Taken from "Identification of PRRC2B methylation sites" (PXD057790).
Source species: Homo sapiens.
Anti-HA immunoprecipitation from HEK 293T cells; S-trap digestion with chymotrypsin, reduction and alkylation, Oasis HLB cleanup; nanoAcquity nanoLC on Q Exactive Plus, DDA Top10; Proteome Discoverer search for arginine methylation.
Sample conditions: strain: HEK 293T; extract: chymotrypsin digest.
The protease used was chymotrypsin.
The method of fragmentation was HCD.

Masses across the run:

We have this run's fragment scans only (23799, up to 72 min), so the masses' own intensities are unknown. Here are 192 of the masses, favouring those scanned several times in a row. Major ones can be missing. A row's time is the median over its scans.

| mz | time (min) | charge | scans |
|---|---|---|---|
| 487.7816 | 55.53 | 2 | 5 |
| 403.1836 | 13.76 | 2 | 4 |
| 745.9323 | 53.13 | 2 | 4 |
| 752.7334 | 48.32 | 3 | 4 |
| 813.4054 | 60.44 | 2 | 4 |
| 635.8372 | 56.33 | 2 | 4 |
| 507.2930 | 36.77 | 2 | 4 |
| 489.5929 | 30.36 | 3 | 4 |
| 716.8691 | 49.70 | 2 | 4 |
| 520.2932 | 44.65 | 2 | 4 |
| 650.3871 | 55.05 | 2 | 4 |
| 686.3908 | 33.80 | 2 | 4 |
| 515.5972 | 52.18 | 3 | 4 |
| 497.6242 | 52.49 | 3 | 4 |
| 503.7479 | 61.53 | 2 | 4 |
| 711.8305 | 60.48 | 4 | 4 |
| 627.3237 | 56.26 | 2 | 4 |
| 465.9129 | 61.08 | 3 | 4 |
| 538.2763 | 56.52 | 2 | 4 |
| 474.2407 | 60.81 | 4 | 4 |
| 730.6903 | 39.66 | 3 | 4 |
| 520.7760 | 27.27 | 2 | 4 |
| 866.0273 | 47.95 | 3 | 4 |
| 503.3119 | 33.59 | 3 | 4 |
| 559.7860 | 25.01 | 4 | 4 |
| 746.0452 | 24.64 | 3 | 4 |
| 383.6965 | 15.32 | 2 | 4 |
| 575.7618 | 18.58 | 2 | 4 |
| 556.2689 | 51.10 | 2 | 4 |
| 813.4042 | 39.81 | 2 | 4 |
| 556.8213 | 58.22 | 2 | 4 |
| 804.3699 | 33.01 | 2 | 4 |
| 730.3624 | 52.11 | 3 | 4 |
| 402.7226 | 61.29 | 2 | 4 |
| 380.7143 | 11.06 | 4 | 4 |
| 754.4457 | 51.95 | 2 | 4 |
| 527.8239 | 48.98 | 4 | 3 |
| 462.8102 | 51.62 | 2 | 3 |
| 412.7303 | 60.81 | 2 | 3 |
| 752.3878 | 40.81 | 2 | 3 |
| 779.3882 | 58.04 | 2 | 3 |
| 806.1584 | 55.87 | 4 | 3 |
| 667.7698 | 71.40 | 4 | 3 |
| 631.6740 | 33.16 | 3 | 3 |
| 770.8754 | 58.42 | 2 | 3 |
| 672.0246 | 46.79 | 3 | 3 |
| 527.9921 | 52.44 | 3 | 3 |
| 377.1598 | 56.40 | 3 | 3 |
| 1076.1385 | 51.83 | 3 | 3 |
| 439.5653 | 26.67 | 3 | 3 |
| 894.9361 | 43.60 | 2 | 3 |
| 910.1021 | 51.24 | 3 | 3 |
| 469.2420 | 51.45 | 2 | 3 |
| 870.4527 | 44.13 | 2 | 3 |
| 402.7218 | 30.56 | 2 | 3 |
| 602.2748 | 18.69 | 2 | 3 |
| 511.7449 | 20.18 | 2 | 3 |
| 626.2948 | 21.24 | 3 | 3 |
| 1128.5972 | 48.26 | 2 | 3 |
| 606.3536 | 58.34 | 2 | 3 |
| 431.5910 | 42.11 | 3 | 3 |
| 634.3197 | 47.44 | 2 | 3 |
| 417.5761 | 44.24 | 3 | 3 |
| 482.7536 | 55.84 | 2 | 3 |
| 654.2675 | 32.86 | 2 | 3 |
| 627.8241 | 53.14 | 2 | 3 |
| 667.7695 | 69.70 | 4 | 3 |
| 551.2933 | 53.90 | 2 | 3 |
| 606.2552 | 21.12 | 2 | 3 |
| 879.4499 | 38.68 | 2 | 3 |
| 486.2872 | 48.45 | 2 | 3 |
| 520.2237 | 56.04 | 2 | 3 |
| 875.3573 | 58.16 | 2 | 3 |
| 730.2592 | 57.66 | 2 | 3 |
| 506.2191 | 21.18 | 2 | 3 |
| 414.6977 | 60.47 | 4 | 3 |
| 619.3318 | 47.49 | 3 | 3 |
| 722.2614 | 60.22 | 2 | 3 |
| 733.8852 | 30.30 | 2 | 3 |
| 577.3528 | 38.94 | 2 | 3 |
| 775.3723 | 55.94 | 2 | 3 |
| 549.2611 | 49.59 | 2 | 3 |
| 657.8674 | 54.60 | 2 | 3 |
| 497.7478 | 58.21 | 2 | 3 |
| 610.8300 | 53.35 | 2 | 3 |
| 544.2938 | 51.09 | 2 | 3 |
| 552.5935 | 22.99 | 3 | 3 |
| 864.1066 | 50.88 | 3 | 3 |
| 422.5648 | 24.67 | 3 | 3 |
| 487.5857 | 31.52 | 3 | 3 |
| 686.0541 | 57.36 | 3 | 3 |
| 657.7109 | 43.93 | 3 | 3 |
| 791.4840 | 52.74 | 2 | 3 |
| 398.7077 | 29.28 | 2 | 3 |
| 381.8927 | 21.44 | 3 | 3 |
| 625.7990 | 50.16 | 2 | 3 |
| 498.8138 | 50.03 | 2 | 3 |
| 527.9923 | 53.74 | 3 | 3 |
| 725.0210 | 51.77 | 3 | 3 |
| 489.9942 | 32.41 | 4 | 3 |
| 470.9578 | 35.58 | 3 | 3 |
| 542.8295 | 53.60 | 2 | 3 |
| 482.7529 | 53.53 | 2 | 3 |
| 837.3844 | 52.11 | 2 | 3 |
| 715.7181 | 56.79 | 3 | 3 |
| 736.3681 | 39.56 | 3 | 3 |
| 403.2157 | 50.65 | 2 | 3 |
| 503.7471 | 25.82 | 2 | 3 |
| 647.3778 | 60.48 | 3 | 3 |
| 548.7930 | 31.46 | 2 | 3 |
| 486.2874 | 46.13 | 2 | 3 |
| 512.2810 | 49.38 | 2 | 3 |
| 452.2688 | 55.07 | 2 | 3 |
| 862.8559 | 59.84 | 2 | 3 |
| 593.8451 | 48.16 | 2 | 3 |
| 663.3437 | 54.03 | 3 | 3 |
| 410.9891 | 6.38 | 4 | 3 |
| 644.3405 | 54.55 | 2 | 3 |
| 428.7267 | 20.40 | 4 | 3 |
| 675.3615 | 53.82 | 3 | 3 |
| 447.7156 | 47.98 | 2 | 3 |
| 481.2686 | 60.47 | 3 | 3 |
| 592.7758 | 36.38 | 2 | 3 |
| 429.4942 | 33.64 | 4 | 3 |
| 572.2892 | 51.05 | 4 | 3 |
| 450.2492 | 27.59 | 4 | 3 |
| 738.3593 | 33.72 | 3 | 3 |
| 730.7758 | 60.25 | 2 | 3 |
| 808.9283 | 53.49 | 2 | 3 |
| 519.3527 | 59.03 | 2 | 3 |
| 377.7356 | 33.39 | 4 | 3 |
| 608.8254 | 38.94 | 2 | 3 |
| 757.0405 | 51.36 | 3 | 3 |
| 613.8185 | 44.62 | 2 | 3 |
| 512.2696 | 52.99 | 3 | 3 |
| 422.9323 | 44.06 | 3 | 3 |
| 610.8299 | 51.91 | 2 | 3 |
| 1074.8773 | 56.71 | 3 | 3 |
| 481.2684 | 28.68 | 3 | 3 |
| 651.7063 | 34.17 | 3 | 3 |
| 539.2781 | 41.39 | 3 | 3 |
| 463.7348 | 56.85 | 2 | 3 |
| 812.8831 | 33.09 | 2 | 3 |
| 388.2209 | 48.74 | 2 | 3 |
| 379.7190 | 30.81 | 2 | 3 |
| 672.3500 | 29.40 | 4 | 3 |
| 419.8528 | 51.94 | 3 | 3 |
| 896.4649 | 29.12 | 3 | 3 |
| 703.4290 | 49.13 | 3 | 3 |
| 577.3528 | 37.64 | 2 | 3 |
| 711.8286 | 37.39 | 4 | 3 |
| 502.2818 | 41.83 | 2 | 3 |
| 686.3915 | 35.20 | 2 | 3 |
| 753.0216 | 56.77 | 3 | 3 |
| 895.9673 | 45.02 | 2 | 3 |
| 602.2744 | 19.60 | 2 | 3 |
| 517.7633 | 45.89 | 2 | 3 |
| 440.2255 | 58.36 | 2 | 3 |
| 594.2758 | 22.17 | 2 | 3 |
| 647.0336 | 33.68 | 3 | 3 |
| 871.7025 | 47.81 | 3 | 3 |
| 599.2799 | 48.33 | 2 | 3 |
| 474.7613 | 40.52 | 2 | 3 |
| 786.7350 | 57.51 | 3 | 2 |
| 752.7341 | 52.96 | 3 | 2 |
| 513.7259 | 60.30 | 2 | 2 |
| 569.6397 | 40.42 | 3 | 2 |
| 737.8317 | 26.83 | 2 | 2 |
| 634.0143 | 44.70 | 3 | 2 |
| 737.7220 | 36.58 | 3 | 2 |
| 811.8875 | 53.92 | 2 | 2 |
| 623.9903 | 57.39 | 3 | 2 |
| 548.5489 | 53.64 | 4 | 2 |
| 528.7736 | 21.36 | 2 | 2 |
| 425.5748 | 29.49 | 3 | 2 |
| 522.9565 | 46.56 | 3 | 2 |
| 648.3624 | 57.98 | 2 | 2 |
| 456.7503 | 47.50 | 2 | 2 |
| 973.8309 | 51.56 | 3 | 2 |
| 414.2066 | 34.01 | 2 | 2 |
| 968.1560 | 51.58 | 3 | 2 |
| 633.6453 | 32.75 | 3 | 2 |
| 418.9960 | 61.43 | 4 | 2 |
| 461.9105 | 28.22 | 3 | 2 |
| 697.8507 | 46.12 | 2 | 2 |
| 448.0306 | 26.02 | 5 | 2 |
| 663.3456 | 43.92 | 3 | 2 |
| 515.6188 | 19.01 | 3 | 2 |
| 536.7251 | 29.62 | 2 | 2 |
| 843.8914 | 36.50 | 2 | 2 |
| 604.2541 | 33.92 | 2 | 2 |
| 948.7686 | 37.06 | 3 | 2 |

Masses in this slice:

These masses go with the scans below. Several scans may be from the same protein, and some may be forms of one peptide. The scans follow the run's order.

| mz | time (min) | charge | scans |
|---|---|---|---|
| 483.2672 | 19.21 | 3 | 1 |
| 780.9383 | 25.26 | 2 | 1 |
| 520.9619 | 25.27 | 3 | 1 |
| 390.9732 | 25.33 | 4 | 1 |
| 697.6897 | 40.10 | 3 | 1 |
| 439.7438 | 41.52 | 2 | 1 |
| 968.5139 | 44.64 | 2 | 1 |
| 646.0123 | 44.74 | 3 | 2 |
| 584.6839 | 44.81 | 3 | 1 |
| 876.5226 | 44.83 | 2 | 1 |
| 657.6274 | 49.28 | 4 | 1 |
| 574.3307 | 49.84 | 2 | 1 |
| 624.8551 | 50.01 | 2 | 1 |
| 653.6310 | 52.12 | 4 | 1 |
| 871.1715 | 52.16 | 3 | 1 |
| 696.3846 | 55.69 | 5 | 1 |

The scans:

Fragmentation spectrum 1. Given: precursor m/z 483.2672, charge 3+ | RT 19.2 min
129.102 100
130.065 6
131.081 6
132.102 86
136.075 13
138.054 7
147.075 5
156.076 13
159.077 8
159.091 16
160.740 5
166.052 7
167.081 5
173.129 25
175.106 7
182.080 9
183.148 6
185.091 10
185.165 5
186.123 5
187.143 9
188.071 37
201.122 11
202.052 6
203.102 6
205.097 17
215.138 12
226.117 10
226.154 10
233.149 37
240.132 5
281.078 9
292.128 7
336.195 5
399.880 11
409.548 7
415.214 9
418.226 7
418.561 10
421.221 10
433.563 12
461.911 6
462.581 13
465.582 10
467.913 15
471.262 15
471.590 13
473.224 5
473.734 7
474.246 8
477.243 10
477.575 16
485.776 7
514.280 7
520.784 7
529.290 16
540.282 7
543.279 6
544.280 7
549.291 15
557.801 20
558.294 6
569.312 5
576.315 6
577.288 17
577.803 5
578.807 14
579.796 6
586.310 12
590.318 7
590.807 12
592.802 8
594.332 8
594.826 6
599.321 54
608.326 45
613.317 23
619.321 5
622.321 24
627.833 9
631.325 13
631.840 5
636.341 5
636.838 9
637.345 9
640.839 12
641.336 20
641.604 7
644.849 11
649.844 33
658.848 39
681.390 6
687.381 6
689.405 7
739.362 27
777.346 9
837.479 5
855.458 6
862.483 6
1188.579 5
What each peak is:
132.10: y1+
599.32: b12-H2O++
608.33: b12++
658.85: b13++
233.15: y2+
649.84: b13-H2O++
557.80: b11++
529.29: b10++
549.29: y6+
215.14: y2-H2O+
485.78: b9++
Best candidate: KVTRKDGNASGTTL - 0.90

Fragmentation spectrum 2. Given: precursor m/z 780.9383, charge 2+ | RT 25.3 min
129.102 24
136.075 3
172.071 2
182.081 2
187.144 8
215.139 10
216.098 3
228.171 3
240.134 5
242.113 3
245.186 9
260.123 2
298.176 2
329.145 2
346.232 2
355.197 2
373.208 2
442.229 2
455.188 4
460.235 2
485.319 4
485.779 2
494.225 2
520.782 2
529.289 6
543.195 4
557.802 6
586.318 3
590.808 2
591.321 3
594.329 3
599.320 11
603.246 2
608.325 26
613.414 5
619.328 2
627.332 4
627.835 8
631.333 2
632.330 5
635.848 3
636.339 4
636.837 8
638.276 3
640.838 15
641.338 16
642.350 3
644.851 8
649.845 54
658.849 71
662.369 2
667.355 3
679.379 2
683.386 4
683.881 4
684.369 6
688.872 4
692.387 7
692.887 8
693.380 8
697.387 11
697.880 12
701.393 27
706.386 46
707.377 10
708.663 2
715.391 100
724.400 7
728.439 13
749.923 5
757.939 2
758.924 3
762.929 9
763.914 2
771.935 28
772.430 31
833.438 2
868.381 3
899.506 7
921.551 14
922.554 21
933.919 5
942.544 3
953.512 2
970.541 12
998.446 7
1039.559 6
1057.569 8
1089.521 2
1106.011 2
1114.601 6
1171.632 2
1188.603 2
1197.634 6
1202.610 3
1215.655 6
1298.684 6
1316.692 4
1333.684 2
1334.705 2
Against scan 1, the neutral mass is about 113.08 Da heavier. Shared peaks include scan 1's b9++, b10++, b11++, b12++ and b13++. Moved by the same mass: scan 1's y1+ to 245.19 (y2+ here), y2+ to 346.23 (y3+ here), y6+ to 662.37 (y7+ here).
What each peak is:
715.39: b14++
658.85: b13++
649.85: b13-H2O++
706.39: b14-H2O++
772.43: precursor-NH3++
771.94: precursor-H2O++
608.33: b12++
728.44: b6+
970.54: b9+
599.32: b12-H2O++
215.14: int(TL)
245.19: y2+
1057.57: b10+
187.14: int(TL-CO)
899.51: b8+
557.80: b11++
1114.60: b11+
1215.66: b12+
1197.63: b12-H2O+
1039.56: b10-H2O+
1298.68: b13-H2O+
529.29: b10++
613.41: b5+
485.32: b4+
1316.69: b13+
667.36: y13++
228.17: b2+
216.10: int(ASG)
942.54: a9+
242.11: int(GTT-H2O)
373.21: int(GTTL)
833.44: y9+
485.78: b9++
172.07: int(GN)
346.23: y3+
260.12: int(GTT)
953.51: b9-NH3+
520.78: b10-NH3++
662.37: y7+
Best candidate: KVTRKDGNASGTTLL - 0.99

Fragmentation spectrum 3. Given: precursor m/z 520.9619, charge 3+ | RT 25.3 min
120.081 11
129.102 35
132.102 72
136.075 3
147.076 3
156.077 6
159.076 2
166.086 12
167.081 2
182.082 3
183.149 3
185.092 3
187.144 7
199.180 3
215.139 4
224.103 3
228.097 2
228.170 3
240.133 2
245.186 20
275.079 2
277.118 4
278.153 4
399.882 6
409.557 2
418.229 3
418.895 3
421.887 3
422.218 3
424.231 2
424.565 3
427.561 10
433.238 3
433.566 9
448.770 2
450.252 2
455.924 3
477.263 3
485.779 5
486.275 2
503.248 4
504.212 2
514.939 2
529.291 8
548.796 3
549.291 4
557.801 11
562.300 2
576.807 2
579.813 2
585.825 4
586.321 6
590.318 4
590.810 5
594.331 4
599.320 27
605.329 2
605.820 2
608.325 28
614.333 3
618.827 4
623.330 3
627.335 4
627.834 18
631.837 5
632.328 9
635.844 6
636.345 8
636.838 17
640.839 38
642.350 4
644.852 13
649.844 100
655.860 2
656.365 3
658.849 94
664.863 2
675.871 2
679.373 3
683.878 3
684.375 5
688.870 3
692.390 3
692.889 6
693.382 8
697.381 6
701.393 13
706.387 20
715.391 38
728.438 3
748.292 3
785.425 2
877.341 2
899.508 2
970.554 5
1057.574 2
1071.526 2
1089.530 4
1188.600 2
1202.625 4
Same neutral mass as scan 2, at another charge and at about the same time. Recurring here: scan 2's b9++, b10+, b10++, b11++, b12++, b13++, b14++ and y2+.
What each peak is:
649.84: b13-H2O++
658.85: b13++
132.10: y1+
715.39: b14++
608.33: b12++
599.32: b12-H2O++
245.19: y2+
706.39: b14-H2O++
557.80: b11++
529.29: b10++
187.14: int(TL-CO)
485.78: b9++
549.29: b11-NH3++
215.14: int(TL)
548.80: b11-H2O++
728.44: b6+
477.26: b9-NH3++
228.17: b2+
899.51: b8+
159.08: int(AS)
1057.57: b10+
450.25: b8++
Best candidate: KVTRKDGNASGTTLL - 0.99

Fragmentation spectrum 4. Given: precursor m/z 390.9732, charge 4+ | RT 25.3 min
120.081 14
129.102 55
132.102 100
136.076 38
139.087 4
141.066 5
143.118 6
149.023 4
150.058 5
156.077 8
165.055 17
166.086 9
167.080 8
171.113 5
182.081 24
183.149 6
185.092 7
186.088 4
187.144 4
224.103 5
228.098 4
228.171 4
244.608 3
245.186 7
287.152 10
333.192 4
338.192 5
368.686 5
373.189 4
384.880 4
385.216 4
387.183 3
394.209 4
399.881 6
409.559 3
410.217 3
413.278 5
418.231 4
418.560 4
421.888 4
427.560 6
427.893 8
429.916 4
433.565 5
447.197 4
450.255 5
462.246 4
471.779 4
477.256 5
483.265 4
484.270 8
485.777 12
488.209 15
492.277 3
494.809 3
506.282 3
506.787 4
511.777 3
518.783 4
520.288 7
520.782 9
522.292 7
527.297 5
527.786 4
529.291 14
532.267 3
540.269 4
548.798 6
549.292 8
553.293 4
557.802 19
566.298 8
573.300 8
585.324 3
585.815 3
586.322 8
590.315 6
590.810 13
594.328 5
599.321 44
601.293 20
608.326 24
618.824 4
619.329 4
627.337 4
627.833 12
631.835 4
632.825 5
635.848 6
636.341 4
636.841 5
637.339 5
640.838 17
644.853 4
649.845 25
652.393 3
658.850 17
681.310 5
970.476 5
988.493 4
The same neutral mass as scan 3, in a different charge state and at about the same time. Shared peaks include scan 3's b8++, b9++, b10++, b11++, b12++, b13++, y1+ and y2+.
What each peak is:
132.10: y1+
599.32: b12-H2O++
649.85: b13-H2O++
608.33: b12++
557.80: b11++
658.85: b13++
529.29: b10++
485.78: b9++
520.78: b10-NH3++
549.29: b11-NH3++
520.29: b10-H2O++
245.19: y2+
548.80: b11-H2O++
450.26: b8++
228.17: b2+
Best candidate: KVTRKDGNASGTTLL - 0.99

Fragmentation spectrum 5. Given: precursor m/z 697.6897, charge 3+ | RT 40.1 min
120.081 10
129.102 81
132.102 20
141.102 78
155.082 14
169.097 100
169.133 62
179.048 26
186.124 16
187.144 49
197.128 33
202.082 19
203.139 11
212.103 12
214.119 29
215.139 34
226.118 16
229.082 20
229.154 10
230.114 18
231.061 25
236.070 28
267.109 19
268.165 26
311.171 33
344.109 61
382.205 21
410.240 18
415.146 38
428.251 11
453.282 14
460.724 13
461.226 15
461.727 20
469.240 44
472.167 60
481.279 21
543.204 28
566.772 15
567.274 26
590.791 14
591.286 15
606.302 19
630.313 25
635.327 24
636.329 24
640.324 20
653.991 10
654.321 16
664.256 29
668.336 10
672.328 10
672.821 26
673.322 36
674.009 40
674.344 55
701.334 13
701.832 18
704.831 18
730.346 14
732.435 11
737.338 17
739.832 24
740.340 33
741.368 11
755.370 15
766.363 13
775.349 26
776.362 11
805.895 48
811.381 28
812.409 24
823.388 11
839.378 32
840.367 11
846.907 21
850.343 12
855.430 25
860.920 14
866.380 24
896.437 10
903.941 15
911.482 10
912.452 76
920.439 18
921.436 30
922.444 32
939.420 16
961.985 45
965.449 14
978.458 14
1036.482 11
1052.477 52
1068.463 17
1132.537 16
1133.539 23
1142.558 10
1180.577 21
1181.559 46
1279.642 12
What each peak is:
169.10: b2+
141.10: a2+
912.45: y16++
674.34: y18+++ M+1
1052.48: y9+
805.90: y14++
961.99: y17++
469.24: y4+
674.01: y18+++
311.17: int(PVN)
268.17: b3+
855.43: y15++
812.41: b8+
866.38: y7+
1180.58: y10+
846.91: y15-NH3++
481.28: b5+
382.21: b4+
132.10: y1+
640.32: y11++
606.30: y5+
410.24: int(PVNV)
737.34: y6+
226.12: y4-H2O++
903.94: y16-NH3++
755.37: y13++
965.45: y8+
453.28: a5+
590.79: y10++
1279.64: y11+
203.14: y2+
911.48: b9+
Best candidate: APVNVTTEVKSVEMHHEAL - 0.99

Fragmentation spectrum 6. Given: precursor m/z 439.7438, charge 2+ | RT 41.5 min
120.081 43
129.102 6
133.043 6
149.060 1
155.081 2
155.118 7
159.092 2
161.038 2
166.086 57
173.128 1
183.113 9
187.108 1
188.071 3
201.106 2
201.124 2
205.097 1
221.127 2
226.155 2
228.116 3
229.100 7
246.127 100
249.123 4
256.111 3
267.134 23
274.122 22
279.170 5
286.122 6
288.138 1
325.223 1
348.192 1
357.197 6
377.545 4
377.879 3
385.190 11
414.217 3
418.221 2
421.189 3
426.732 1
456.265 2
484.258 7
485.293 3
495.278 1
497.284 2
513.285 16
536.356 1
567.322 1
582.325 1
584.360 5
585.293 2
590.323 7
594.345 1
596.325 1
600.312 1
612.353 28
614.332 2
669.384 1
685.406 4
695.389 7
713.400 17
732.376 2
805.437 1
What each peak is:
166.09: y1+
120.08: imm(F)
612.35: b6+
267.13: y2+
713.40: b7+
513.29: b5+
385.19: int(PGMV)
183.11: int(VT-H2O)
484.26: int(PGMVV)
695.39: b7-H2O+
286.12: int(PGM)
584.36: a6+
249.12: y2-H2O+
685.41: a7+
414.22: b4+
485.29: a5+
201.12: int(VT)
226.16: b2+
732.38: y7-H2O+
155.08: int(PG)
288.14: int(GMV)
348.19: y3-H2O+
495.28: b5-H2O+
594.35: b6-H2O+
173.13: int(VT-CO)
Best candidate: KPGMVVTF - 0.99

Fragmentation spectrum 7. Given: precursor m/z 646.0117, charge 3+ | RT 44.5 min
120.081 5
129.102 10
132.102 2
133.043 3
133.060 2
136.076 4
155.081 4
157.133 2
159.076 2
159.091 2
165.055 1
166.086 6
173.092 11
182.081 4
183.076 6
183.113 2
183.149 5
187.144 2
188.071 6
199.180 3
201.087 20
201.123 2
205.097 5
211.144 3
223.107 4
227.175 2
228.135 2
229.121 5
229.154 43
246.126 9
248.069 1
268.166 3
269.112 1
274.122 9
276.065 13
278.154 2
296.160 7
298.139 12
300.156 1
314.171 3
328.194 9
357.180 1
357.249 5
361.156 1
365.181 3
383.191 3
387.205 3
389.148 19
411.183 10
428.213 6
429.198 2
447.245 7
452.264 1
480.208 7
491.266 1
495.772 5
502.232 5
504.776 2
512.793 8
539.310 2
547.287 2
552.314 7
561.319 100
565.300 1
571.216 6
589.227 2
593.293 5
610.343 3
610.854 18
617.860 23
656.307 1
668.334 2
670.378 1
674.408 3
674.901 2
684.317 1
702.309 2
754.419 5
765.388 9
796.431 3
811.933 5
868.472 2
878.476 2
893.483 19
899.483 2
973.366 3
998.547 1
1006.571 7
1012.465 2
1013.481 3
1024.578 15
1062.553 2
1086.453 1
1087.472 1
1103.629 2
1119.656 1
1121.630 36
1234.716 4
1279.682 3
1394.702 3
What each peak is:
561.32: y10++
229.15: y2+
1121.63: y10+
617.86: y11++
201.09: b2+
389.15: int(LDC(+57.02))
1024.58: y9+
276.07: int(DC(+57.02))
173.09: a2+
411.18: b4-H2O+
274.12: int(C(+57.02)I)
246.13: int(C(+57.02)I-CO)
512.79: y9++
296.16: b3-H2O+
1006.57: y9-H2O+
552.31: y10-H2O++
183.08: b2-H2O+
571.22: b5-H2O+
754.42: y13++
811.93: y14++
502.23: int(LDC(+57.02)I)
357.25: y3+
1234.72: y11+
387.21: int(C(+57.02)IL)
199.18: int(IL-CO)
133.04: imm(C(cam))
211.14: y2-H2O+
674.41: y12++
314.17: b3+
589.23: b5+
702.31: b6+
227.18: int(IL)
429.20: b4+
868.47: y15++
132.10: y1+
1103.63: y10-H2O+
668.33: int(PTRPTD)
300.16: int(ALD)
670.38: y6+
452.26: int(PPTR)
248.07: int(DC(+57.02)-CO)
Best candidate: EALDC(+57.02)ILPPTRPTDKPL - 0.99

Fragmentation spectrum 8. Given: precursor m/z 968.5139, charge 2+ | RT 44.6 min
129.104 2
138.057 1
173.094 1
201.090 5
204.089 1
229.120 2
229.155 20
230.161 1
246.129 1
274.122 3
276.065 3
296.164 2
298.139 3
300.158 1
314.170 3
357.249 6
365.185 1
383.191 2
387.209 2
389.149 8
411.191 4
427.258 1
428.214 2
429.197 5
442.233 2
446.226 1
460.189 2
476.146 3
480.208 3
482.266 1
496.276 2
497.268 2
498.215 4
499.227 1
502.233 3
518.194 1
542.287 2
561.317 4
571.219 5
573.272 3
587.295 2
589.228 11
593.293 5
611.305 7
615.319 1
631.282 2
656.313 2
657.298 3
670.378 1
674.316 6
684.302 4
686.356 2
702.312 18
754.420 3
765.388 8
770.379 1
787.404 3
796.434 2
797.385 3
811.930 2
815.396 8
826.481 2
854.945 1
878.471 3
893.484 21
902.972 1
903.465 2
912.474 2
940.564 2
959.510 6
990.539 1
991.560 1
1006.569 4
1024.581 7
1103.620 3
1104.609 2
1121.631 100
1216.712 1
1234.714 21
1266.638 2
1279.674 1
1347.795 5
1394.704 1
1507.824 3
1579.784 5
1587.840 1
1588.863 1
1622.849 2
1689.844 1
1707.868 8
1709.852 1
Same neutral mass as scan 7, at another charge and at about the same time. Shared peaks include that scan's y3+, y6+, y9+, y10+, y10++, y11+, y13++ and y14++.
What each peak is:
1121.63: y10+
1234.71: y11+
229.16: y2+
702.31: b6+
589.23: b5+
1707.87: b15+
815.40: b7+
389.15: int(LDC(+57.02))
1024.58: y9+
674.32: a6+
959.51: precursor-H2O++
357.25: y3+
1579.78: b14+
571.22: b5-H2O+
1347.80: y12+
201.09: b2+
429.20: b4+
411.19: b4-H2O+
561.32: y10++
684.30: b6-H2O+
1006.57: y9-H2O+
754.42: y13++
502.23: int(LDC(+57.02)I)
274.12: int(C(+57.02)I)
1103.62: y10-H2O+
797.39: b7-H2O+
787.40: a7+
314.17: b3+
1507.82: y13+
276.07: int(DC(+57.02))
1104.61: y10-NH3+
1622.85: y14+
296.16: b3-H2O+
387.21: int(C(+57.02)IL)
229.12: int(LD)
826.48: y7+
460.19: int(ALDC(+57.02))
1266.64: b11+
811.93: y14++
442.23: int(PTDK)
670.38: y6+
300.16: int(ALD)
246.13: int(C(+57.02)I-CO)
902.97: b16++
173.09: a2+
1689.84: b15-H2O+
1216.71: y11-H2O+
Best candidate: EALDC(+57.02)ILPPTRPTDKPL - 0.99

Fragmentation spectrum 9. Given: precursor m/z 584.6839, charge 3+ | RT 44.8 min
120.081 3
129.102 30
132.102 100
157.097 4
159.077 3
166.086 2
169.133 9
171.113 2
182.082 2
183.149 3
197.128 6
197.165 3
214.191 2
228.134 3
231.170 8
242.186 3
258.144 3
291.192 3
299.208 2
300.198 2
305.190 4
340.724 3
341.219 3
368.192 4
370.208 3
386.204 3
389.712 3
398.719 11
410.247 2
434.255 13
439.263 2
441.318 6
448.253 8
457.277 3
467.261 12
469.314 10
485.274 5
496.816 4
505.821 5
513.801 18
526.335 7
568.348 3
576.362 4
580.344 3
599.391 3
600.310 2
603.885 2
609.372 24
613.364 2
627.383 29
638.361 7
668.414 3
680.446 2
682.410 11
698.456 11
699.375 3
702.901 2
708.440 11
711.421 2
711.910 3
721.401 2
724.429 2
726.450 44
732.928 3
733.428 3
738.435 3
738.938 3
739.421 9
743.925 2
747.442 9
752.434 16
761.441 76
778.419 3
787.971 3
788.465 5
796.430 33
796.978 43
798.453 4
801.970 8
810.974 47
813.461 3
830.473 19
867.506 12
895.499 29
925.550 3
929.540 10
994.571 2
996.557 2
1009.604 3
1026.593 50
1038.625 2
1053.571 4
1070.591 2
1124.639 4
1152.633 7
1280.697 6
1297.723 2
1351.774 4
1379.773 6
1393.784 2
What each peak is:
132.10: y1+
761.44: b16++
1026.59: y10+
810.97: b17++
726.45: b8+
129.10: int(VG-CO)
627.38: b7+
609.37: b7-H2O+
830.47: y8+
513.80: y10++
752.43: b16-H2O++
708.44: b8-H2O+
698.46: a8+
682.41: b14++
929.54: y9+
469.31: b5+
169.13: int(VP-CO)
801.97: b17-H2O++
231.17: y2+
526.34: b6+
638.36: int(PVGRVE)
441.32: a5+
197.13: int(VP)
157.10: int(VG)
305.19: b7-H2O++
568.35: b12++
258.14: int(GTV)
733.43: b15++ M+1
599.39: a7+
341.22: int(IGGI)
228.13: int(IGG)
242.19: b2+
732.93: b15++
159.08: int(GT)
214.19: a2+
171.11: int(IG)
299.21: b3+
Best candidate: KIGGIGTVPVGRVETGVL - 0.99

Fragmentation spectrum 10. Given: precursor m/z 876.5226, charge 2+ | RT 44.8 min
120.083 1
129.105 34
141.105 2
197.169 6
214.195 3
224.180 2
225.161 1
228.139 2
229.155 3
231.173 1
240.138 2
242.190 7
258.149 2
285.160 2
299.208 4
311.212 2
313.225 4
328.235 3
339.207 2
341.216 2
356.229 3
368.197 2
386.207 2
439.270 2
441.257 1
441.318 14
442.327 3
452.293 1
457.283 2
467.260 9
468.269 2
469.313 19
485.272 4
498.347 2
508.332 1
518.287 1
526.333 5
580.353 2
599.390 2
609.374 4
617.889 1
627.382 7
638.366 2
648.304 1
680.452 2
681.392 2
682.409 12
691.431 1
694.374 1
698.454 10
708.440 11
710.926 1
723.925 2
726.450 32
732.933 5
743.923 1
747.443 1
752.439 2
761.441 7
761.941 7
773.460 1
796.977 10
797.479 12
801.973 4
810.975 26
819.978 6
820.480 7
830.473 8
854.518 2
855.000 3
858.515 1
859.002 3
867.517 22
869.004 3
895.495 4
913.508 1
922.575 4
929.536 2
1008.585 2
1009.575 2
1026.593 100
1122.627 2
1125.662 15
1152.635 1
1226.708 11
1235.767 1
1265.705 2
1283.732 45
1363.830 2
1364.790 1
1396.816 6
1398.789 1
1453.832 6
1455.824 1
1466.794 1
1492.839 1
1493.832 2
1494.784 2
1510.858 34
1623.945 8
Same neutral mass as scan 9, in a different charge state and at about the same time. Shared peaks include scan 9's b14++, b15++, b16++, b17++, y2+, y8+, y9+ and y10+.
What each peak is:
1026.59: y10+
1283.73: y13+
1510.86: y16+
726.45: b8+
810.98: b17++
867.52: precursor-H2O++
469.31: b5+
1125.66: y11+
441.32: a5+
682.41: b14++
708.44: b8-H2O+
1226.71: y12+
698.45: a8+
1623.95: y17+
830.47: y8+
627.38: b7+
761.94: b16++ M+1
761.44: b16++
1453.83: y15+
1396.82: y14+
526.33: b6+
732.93: b15++
609.37: b7-H2O+
801.97: b17-H2O++
299.21: b3+
922.58: b10+
356.23: b4+
328.24: a4+
1009.58: y10-NH3+
341.22: int(IGGI)
752.44: b16-H2O++
599.39: a7+
1008.59: y10-H2O+
723.93: b15-H2O++
1493.83: y16-NH3+
929.54: y9+
638.37: int(PVGRVE)
617.89: b13++
518.29: y5+
1492.84: y16-H2O+
231.17: y2+
225.16: b2-NH3+
773.46: y7+
Best candidate: KIGGIGTVPVGRVETGVL - 0.99

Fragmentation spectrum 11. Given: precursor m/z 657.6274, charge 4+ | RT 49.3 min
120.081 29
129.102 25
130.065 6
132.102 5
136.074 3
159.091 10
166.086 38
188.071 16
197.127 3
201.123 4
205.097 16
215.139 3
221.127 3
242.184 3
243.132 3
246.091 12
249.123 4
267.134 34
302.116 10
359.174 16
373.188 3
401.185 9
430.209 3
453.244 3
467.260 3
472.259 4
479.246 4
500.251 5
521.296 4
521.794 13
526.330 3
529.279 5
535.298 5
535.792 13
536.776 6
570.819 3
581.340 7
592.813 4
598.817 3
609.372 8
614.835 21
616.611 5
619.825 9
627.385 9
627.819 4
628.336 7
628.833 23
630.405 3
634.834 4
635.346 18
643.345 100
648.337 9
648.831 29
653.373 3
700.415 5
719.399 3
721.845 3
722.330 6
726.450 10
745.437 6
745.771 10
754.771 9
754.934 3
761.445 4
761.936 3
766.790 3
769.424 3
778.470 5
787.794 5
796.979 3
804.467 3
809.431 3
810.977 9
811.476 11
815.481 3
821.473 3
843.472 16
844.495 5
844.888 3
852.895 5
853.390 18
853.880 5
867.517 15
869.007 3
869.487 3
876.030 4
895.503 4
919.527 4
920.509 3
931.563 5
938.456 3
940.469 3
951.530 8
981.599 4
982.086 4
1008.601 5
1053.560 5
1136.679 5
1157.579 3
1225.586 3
Relative to scan 10, the neutral mass is about 875.45 Da heavier. The peaks in common include that scan's b6+, b7+, b8+, b16++ and b17++.
What each peak is:
166.09: y1+
267.13: y2+
120.08: imm(F)
867.52: b18++
811.48: b17++ M+1
302.12: int(PGM(+15.99))
726.45: b8+
627.39: b7+
754.77: b23+++
401.19: int(PGM(+15.99)V)
810.98: b17++
951.53: y18++
609.37: b7-H2O+
787.79: b24+++
931.56: b19++
500.25: int(PGM(+15.99)VV)
1008.60: b21++
249.12: y2-H2O+
761.45: b16++
919.53: y18-CH4SO++
430.21: int(KPGM(+15.99))
821.47: b25+++
653.37: precursor-NH3++++
242.18: b2+
526.33: b6+
Best candidate: KIGGIGTVPVGRVETGVLKPGM(+15.99)VVTF - 0.90

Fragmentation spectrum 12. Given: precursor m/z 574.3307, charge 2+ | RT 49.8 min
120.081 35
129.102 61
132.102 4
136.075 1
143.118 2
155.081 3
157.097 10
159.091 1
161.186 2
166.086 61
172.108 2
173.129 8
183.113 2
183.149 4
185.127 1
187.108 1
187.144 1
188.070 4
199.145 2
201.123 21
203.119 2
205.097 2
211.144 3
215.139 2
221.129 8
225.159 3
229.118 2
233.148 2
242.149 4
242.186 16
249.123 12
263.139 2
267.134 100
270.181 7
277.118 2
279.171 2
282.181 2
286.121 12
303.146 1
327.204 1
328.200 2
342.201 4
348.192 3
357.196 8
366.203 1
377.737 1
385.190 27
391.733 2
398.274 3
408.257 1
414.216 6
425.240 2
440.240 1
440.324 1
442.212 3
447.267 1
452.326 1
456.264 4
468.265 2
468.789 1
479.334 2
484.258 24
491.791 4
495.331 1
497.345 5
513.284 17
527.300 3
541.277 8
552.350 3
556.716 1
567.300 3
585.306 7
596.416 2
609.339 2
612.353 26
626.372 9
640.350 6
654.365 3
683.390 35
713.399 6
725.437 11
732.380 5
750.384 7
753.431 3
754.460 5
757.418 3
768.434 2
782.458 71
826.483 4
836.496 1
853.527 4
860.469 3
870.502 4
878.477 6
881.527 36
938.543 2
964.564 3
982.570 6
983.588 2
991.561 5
Against scan 6, the neutral mass is about 269.17 Da heavier. Recurring here: scan 6's y1+ and y2+. Moved by the same mass: that scan's b2+ to 495.33 (b5+ here), b4+ to 683.39 (b7+ here), b5+ to 782.46 (b8+ here), b6+ to 881.53 (b9+ here), b7+ to 982.57 (b10+ here).
What each peak is:
267.13: y2+
782.46: b8+
166.09: y1+
129.10: a2+
881.53: b9+
683.39: b7+
120.08: imm(F)
385.19: int(PGMV)
484.26: int(PGMVV)
201.12: int(VT)
242.19: a3+
249.12: y2-H2O+
286.12: int(PGM)
157.10: b2+
173.13: int(VT-CO)
270.18: b3+
750.38: y7+
585.31: int(PGMVVT)
414.22: int(KPGM)
982.57: b10+
878.48: y8+
732.38: y7-H2O+
991.56: y9+
754.46: a8+
342.20: b7++
853.53: a9+
491.79: b10++
398.27: b4+
552.35: b6+
348.19: y3-H2O+
964.56: b10-H2O+
860.47: y8-H2O+
155.08: int(PG)
199.15: int(VV)
391.73: b8++
183.11: int(VT-H2O)
366.20: y3+
495.33: b5+
Best candidate: GVLKPGMVVTF - 0.99

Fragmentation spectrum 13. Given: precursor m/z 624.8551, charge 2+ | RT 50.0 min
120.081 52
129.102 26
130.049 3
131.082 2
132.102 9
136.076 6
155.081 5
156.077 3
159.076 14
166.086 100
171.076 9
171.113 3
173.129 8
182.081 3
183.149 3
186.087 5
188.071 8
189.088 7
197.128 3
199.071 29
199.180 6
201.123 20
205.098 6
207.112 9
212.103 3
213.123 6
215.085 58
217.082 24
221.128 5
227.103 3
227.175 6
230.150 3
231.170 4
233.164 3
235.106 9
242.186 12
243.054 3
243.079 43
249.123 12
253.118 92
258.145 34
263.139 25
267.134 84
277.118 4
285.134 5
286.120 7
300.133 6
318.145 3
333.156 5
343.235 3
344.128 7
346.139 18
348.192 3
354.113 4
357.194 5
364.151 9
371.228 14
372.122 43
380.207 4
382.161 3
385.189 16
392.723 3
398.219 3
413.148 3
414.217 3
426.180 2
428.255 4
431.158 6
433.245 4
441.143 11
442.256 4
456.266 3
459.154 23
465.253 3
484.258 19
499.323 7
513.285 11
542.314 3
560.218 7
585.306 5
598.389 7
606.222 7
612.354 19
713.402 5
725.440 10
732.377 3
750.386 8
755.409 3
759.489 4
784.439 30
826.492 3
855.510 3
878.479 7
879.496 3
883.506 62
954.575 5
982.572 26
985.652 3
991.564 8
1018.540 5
Against scan 12, this peptide measures about 101.05 Da heavier. Recurring here: that scan's y1+, y2+, y7+, y8+ and y9+. Shifted by that mass, divided by the ion's charge: that scan's b2+ to 258.15 (b3+ here), b3+ to 371.23 (b4+ here), b4+ to 499.32 (b5+ here), b7+ to 784.44 (b8+ here), b7++ to 392.72 (b8++ here).
What each peak is:
166.09: y1+
267.13: y2+
883.51: b9+
120.08: imm(F)
258.15: b3+
784.44: b8+
982.57: b10+
484.26: int(PGMVV)
385.19: int(PGMV)
371.23: b4+
159.08: b2+
249.12: y2-H2O+
750.39: y7+
991.56: y9+
286.12: int(PGM)
499.32: b5+
878.48: y8+
954.58: a10+
585.31: int(PGMVVT)
442.26: b9++
542.31: b11++
414.22: int(KPGM)
230.15: a3+
348.19: y3-H2O+
343.24: a4+
732.38: y7-H2O+
392.72: b8++
855.51: a9+
131.08: a2+
Best candidate: TGVLKPGMVVTF - 0.99

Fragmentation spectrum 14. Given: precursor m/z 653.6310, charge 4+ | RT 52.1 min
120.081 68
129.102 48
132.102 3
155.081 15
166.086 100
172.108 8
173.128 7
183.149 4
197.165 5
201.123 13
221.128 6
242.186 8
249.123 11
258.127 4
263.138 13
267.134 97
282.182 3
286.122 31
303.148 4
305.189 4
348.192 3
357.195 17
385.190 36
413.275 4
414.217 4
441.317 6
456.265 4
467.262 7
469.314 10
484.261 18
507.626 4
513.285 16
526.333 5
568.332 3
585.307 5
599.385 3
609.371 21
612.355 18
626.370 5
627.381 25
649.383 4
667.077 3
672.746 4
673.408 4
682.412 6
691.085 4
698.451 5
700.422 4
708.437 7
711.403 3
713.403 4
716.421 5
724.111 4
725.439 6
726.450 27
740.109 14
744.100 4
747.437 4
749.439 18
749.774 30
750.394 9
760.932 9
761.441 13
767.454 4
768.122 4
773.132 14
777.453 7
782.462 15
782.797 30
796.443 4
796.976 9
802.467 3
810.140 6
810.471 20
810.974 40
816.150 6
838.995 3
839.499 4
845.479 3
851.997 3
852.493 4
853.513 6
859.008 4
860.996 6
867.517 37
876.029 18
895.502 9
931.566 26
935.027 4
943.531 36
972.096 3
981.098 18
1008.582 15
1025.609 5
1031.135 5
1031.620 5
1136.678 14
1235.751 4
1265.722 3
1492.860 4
Compared with scan 11, the neutral mass is about 15.99 Da lighter. Shared peaks include that scan's b7+, b8+, b16++, b17++, b18++, b19++, y1+ and y2+. Shifted by that mass, divided by the ion's charge: scan 11's b23+++ to 749.44, b24+++ to 782.46, b25+++ to 816.15, y18++ to 943.53.
What each peak is:
166.09: y1+
267.13: y2+
120.08: imm(F)
810.97: b17++
867.52: b18++
943.53: y18++
385.19: int(PGMV)
286.12: int(PGM)
749.77: b23+++ M+1
782.80: b24+++ M+1
726.45: b8+
931.57: b19++
627.38: b7+
609.37: b7-H2O+
749.44: b23+++
484.26: int(PGMVV)
782.46: b24+++
155.08: int(PG)
761.44: b16++
201.12: int(TV)
249.12: y2-H2O+
469.31: b5+
750.39: y7+
242.19: b2+
173.13: int(TV-CO)
708.44: b8-H2O+
682.41: b14++
816.15: b25+++
441.32: a5+
526.33: b6+
716.42: b22+++
585.31: int(PGMVVT)
698.45: a8+
414.22: int(KPGM)
935.03: y18-NH3++
305.19: b7-H2O++
673.41: b14-H2O++
859.01: b18-NH3++
672.75: b21+++
599.39: a7+
282.18: b3-NH3+
348.19: y3-H2O+
802.47: b17-NH3++
845.48: y16++
Best candidate: KIGGIGTVPVGRVETGVLKPGMVVTF - 0.99

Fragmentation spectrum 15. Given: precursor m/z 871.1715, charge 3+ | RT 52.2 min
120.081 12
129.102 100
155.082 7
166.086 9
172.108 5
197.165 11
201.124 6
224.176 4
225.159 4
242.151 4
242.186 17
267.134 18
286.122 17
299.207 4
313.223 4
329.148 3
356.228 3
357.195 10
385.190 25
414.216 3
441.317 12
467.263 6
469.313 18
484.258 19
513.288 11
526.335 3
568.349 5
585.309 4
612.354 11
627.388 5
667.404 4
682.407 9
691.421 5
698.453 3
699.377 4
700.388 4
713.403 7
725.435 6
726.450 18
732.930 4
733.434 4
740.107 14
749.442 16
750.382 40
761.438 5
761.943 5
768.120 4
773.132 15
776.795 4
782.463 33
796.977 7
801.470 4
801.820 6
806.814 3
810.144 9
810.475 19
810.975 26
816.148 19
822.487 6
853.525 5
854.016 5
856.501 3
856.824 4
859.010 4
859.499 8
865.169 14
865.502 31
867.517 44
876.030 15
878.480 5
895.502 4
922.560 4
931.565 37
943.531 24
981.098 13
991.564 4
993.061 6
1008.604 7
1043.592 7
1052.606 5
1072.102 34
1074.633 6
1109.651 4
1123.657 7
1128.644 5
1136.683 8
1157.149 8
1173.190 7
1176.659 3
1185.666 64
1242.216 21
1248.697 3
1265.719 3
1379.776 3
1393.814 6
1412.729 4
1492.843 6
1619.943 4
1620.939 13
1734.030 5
The same neutral mass as scan 14, in a different charge state and at about the same time. The peaks in common include that scan's b16++, b17++, b18++, b19++, y1+, y2+, y7+ and y18++.
What each peak is:
1185.67: y24++
867.52: b18++
750.38: y7+
931.57: b19++
1072.10: y21++
865.50: precursor-NH3+++
810.98: b17++
385.19: int(PGMV)
943.53: y18++
1242.22: y25++
484.26: int(PGMVV)
267.13: y2+
726.45: b8+
469.31: b5+
242.19: b2+
286.12: int(PGM)
865.17: precursor-H2O+++
1620.94: b17+
441.32: a5+
120.08: imm(F)
166.09: y1+
682.41: b14++
1157.15: y23++
155.08: int(PG)
1043.59: y20++
1173.19: b24++
1123.66: b23++
1008.60: b21++
993.06: y19++
201.12: int(TV)
568.35: b12++
761.94: b16++ M+1
627.39: b7+
878.48: y8+
761.44: b16++
1734.03: b18+
1128.64: y22++
733.43: b15++ M+1
585.31: int(PGMVVT)
225.16: b2-NH3+
299.21: b3+
732.93: b15++
991.56: y9+
224.18: b2-H2O+
859.01: b18-NH3++
526.34: b6+
1176.66: y24-H2O++
414.22: int(KPGM)
356.23: b4+
698.45: a8+
1248.70: y12+
Best candidate: KIGGIGTVPVGRVETGVLKPGMVVTF - 0.99

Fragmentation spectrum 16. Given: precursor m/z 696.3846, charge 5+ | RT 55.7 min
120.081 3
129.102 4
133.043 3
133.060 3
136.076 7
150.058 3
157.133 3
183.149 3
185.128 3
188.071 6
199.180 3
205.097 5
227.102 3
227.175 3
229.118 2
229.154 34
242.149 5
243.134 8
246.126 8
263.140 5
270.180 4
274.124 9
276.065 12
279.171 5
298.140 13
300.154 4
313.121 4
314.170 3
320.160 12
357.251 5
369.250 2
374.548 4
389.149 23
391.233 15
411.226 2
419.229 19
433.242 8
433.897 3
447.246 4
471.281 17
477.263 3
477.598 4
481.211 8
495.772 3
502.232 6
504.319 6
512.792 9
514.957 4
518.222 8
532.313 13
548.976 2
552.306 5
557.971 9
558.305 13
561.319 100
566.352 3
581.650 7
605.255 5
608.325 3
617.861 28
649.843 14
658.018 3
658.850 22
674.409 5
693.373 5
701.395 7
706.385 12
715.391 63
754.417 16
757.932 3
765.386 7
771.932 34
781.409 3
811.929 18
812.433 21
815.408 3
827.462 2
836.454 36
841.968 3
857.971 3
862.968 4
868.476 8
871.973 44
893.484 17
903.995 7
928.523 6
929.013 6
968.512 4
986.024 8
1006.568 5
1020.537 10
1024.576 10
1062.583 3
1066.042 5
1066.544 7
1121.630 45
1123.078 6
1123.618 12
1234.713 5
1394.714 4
Relative to scan 7, this peptide measures about 1541.87 Da heavier. Recurring here: that scan's y10+, y10++, y11+, y11++, y12++, y13++, y14++ and y15++.
What each peak is:
561.32: y10++
715.39: b14++
1121.63: y10+
871.97: b17++
836.45: b16++
771.93: b15++
229.15: y2+
617.86: y11++
389.15: int(LDC(+57.02))
658.85: b13++
812.43: y14++ M+1
811.93: y14++
754.42: y13++
649.84: b13-H2O++
558.31: b16+++ M+1
706.39: b14-H2O++
276.07: int(DC(+57.02))
1024.58: y9+
557.97: b16+++
512.79: y9++
274.12: int(C(+57.02)I)
986.02: b19++
868.48: y15++
246.13: int(C(+57.02)I-CO)
243.13: int(LE)
581.65: b17+++
904.00: y16++
1066.54: b20++ M+1
502.23: int(LDC(+57.02)I)
1006.57: y9-H2O+
674.41: y12++
357.25: y3+
1234.71: y11+
1066.04: b20++
300.15: int(ALD)
862.97: b17-H2O++
374.55: y10+++
968.51: y17++
514.96: b15+++
477.60: b14+++ M+1
133.04: imm(C(cam))
199.18: int(LL-CO)
227.18: int(LL)
185.13: int(AL)
608.33: b12++
314.17: int(LEA)
157.13: int(AL-CO)
477.26: b14+++
229.12: int(LD)
Best candidate: KVTRKDGNASGTTLLEALDC(+57.02)ILPPTRPTDKPL - 0.90

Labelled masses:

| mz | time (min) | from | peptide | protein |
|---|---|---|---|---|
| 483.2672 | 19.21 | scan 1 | KVTRKDGNASGTTL | EEF1A1 (or a close relative) |
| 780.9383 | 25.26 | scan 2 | KVTRKDGNASGTTLL | EEF1A1 (or a close relative) |
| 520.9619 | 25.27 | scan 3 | KVTRKDGNASGTTLL | EEF1A1 (or a close relative) |
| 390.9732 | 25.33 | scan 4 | KVTRKDGNASGTTLL | EEF1A1 (or a close relative) |
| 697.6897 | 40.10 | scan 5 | APVNVTTEVKSVEMHHEAL | EEF1A1 (or a close relative) |
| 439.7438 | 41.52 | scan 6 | KPGMVVTF | EEF1A1 (or a close relative) |
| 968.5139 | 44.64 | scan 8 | EALDC(+57.02)ILPPTRPTDKPL | EEF1A1 (or a close relative) |
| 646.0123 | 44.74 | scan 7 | EALDC(+57.02)ILPPTRPTDKPL | EEF1A1 (or a close relative) |
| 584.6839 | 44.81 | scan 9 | KIGGIGTVPVGRVETGVL | EEF1A1 (or a close relative) |
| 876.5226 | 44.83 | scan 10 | KIGGIGTVPVGRVETGVL | EEF1A1 (or a close relative) |
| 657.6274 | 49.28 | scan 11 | KIGGIGTVPVGRVETGVLKPGM(+15.99)VVTF | EEF1A1 (or a close relative) |
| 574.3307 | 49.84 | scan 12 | GVLKPGMVVTF | EEF1A1 (or a close relative) |
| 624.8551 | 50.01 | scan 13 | TGVLKPGMVVTF | EEF1A1 (or a close relative) |
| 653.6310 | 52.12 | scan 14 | KIGGIGTVPVGRVETGVLKPGMVVTF | EEF1A1 (or a close relative) |
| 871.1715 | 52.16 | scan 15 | KIGGIGTVPVGRVETGVLKPGMVVTF | EEF1A1 (or a close relative) |
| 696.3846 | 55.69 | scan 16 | KVTRKDGNASGTTLLEALDC(+57.02)ILPPTRPTDKPL | EEF1A1 (or a close relative) |

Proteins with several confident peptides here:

- Scans 1, 2, 3, 4, 5, 6, 7, 8, 9, 10, 11, 12, 13, 14, 15 and 16: 10 peptides of Elongation factor 1-alpha 1 (EEF1A1, P68104). These scans cover residues 215-246 and 255-299 of its 462 residues. Each could also come from a close relative.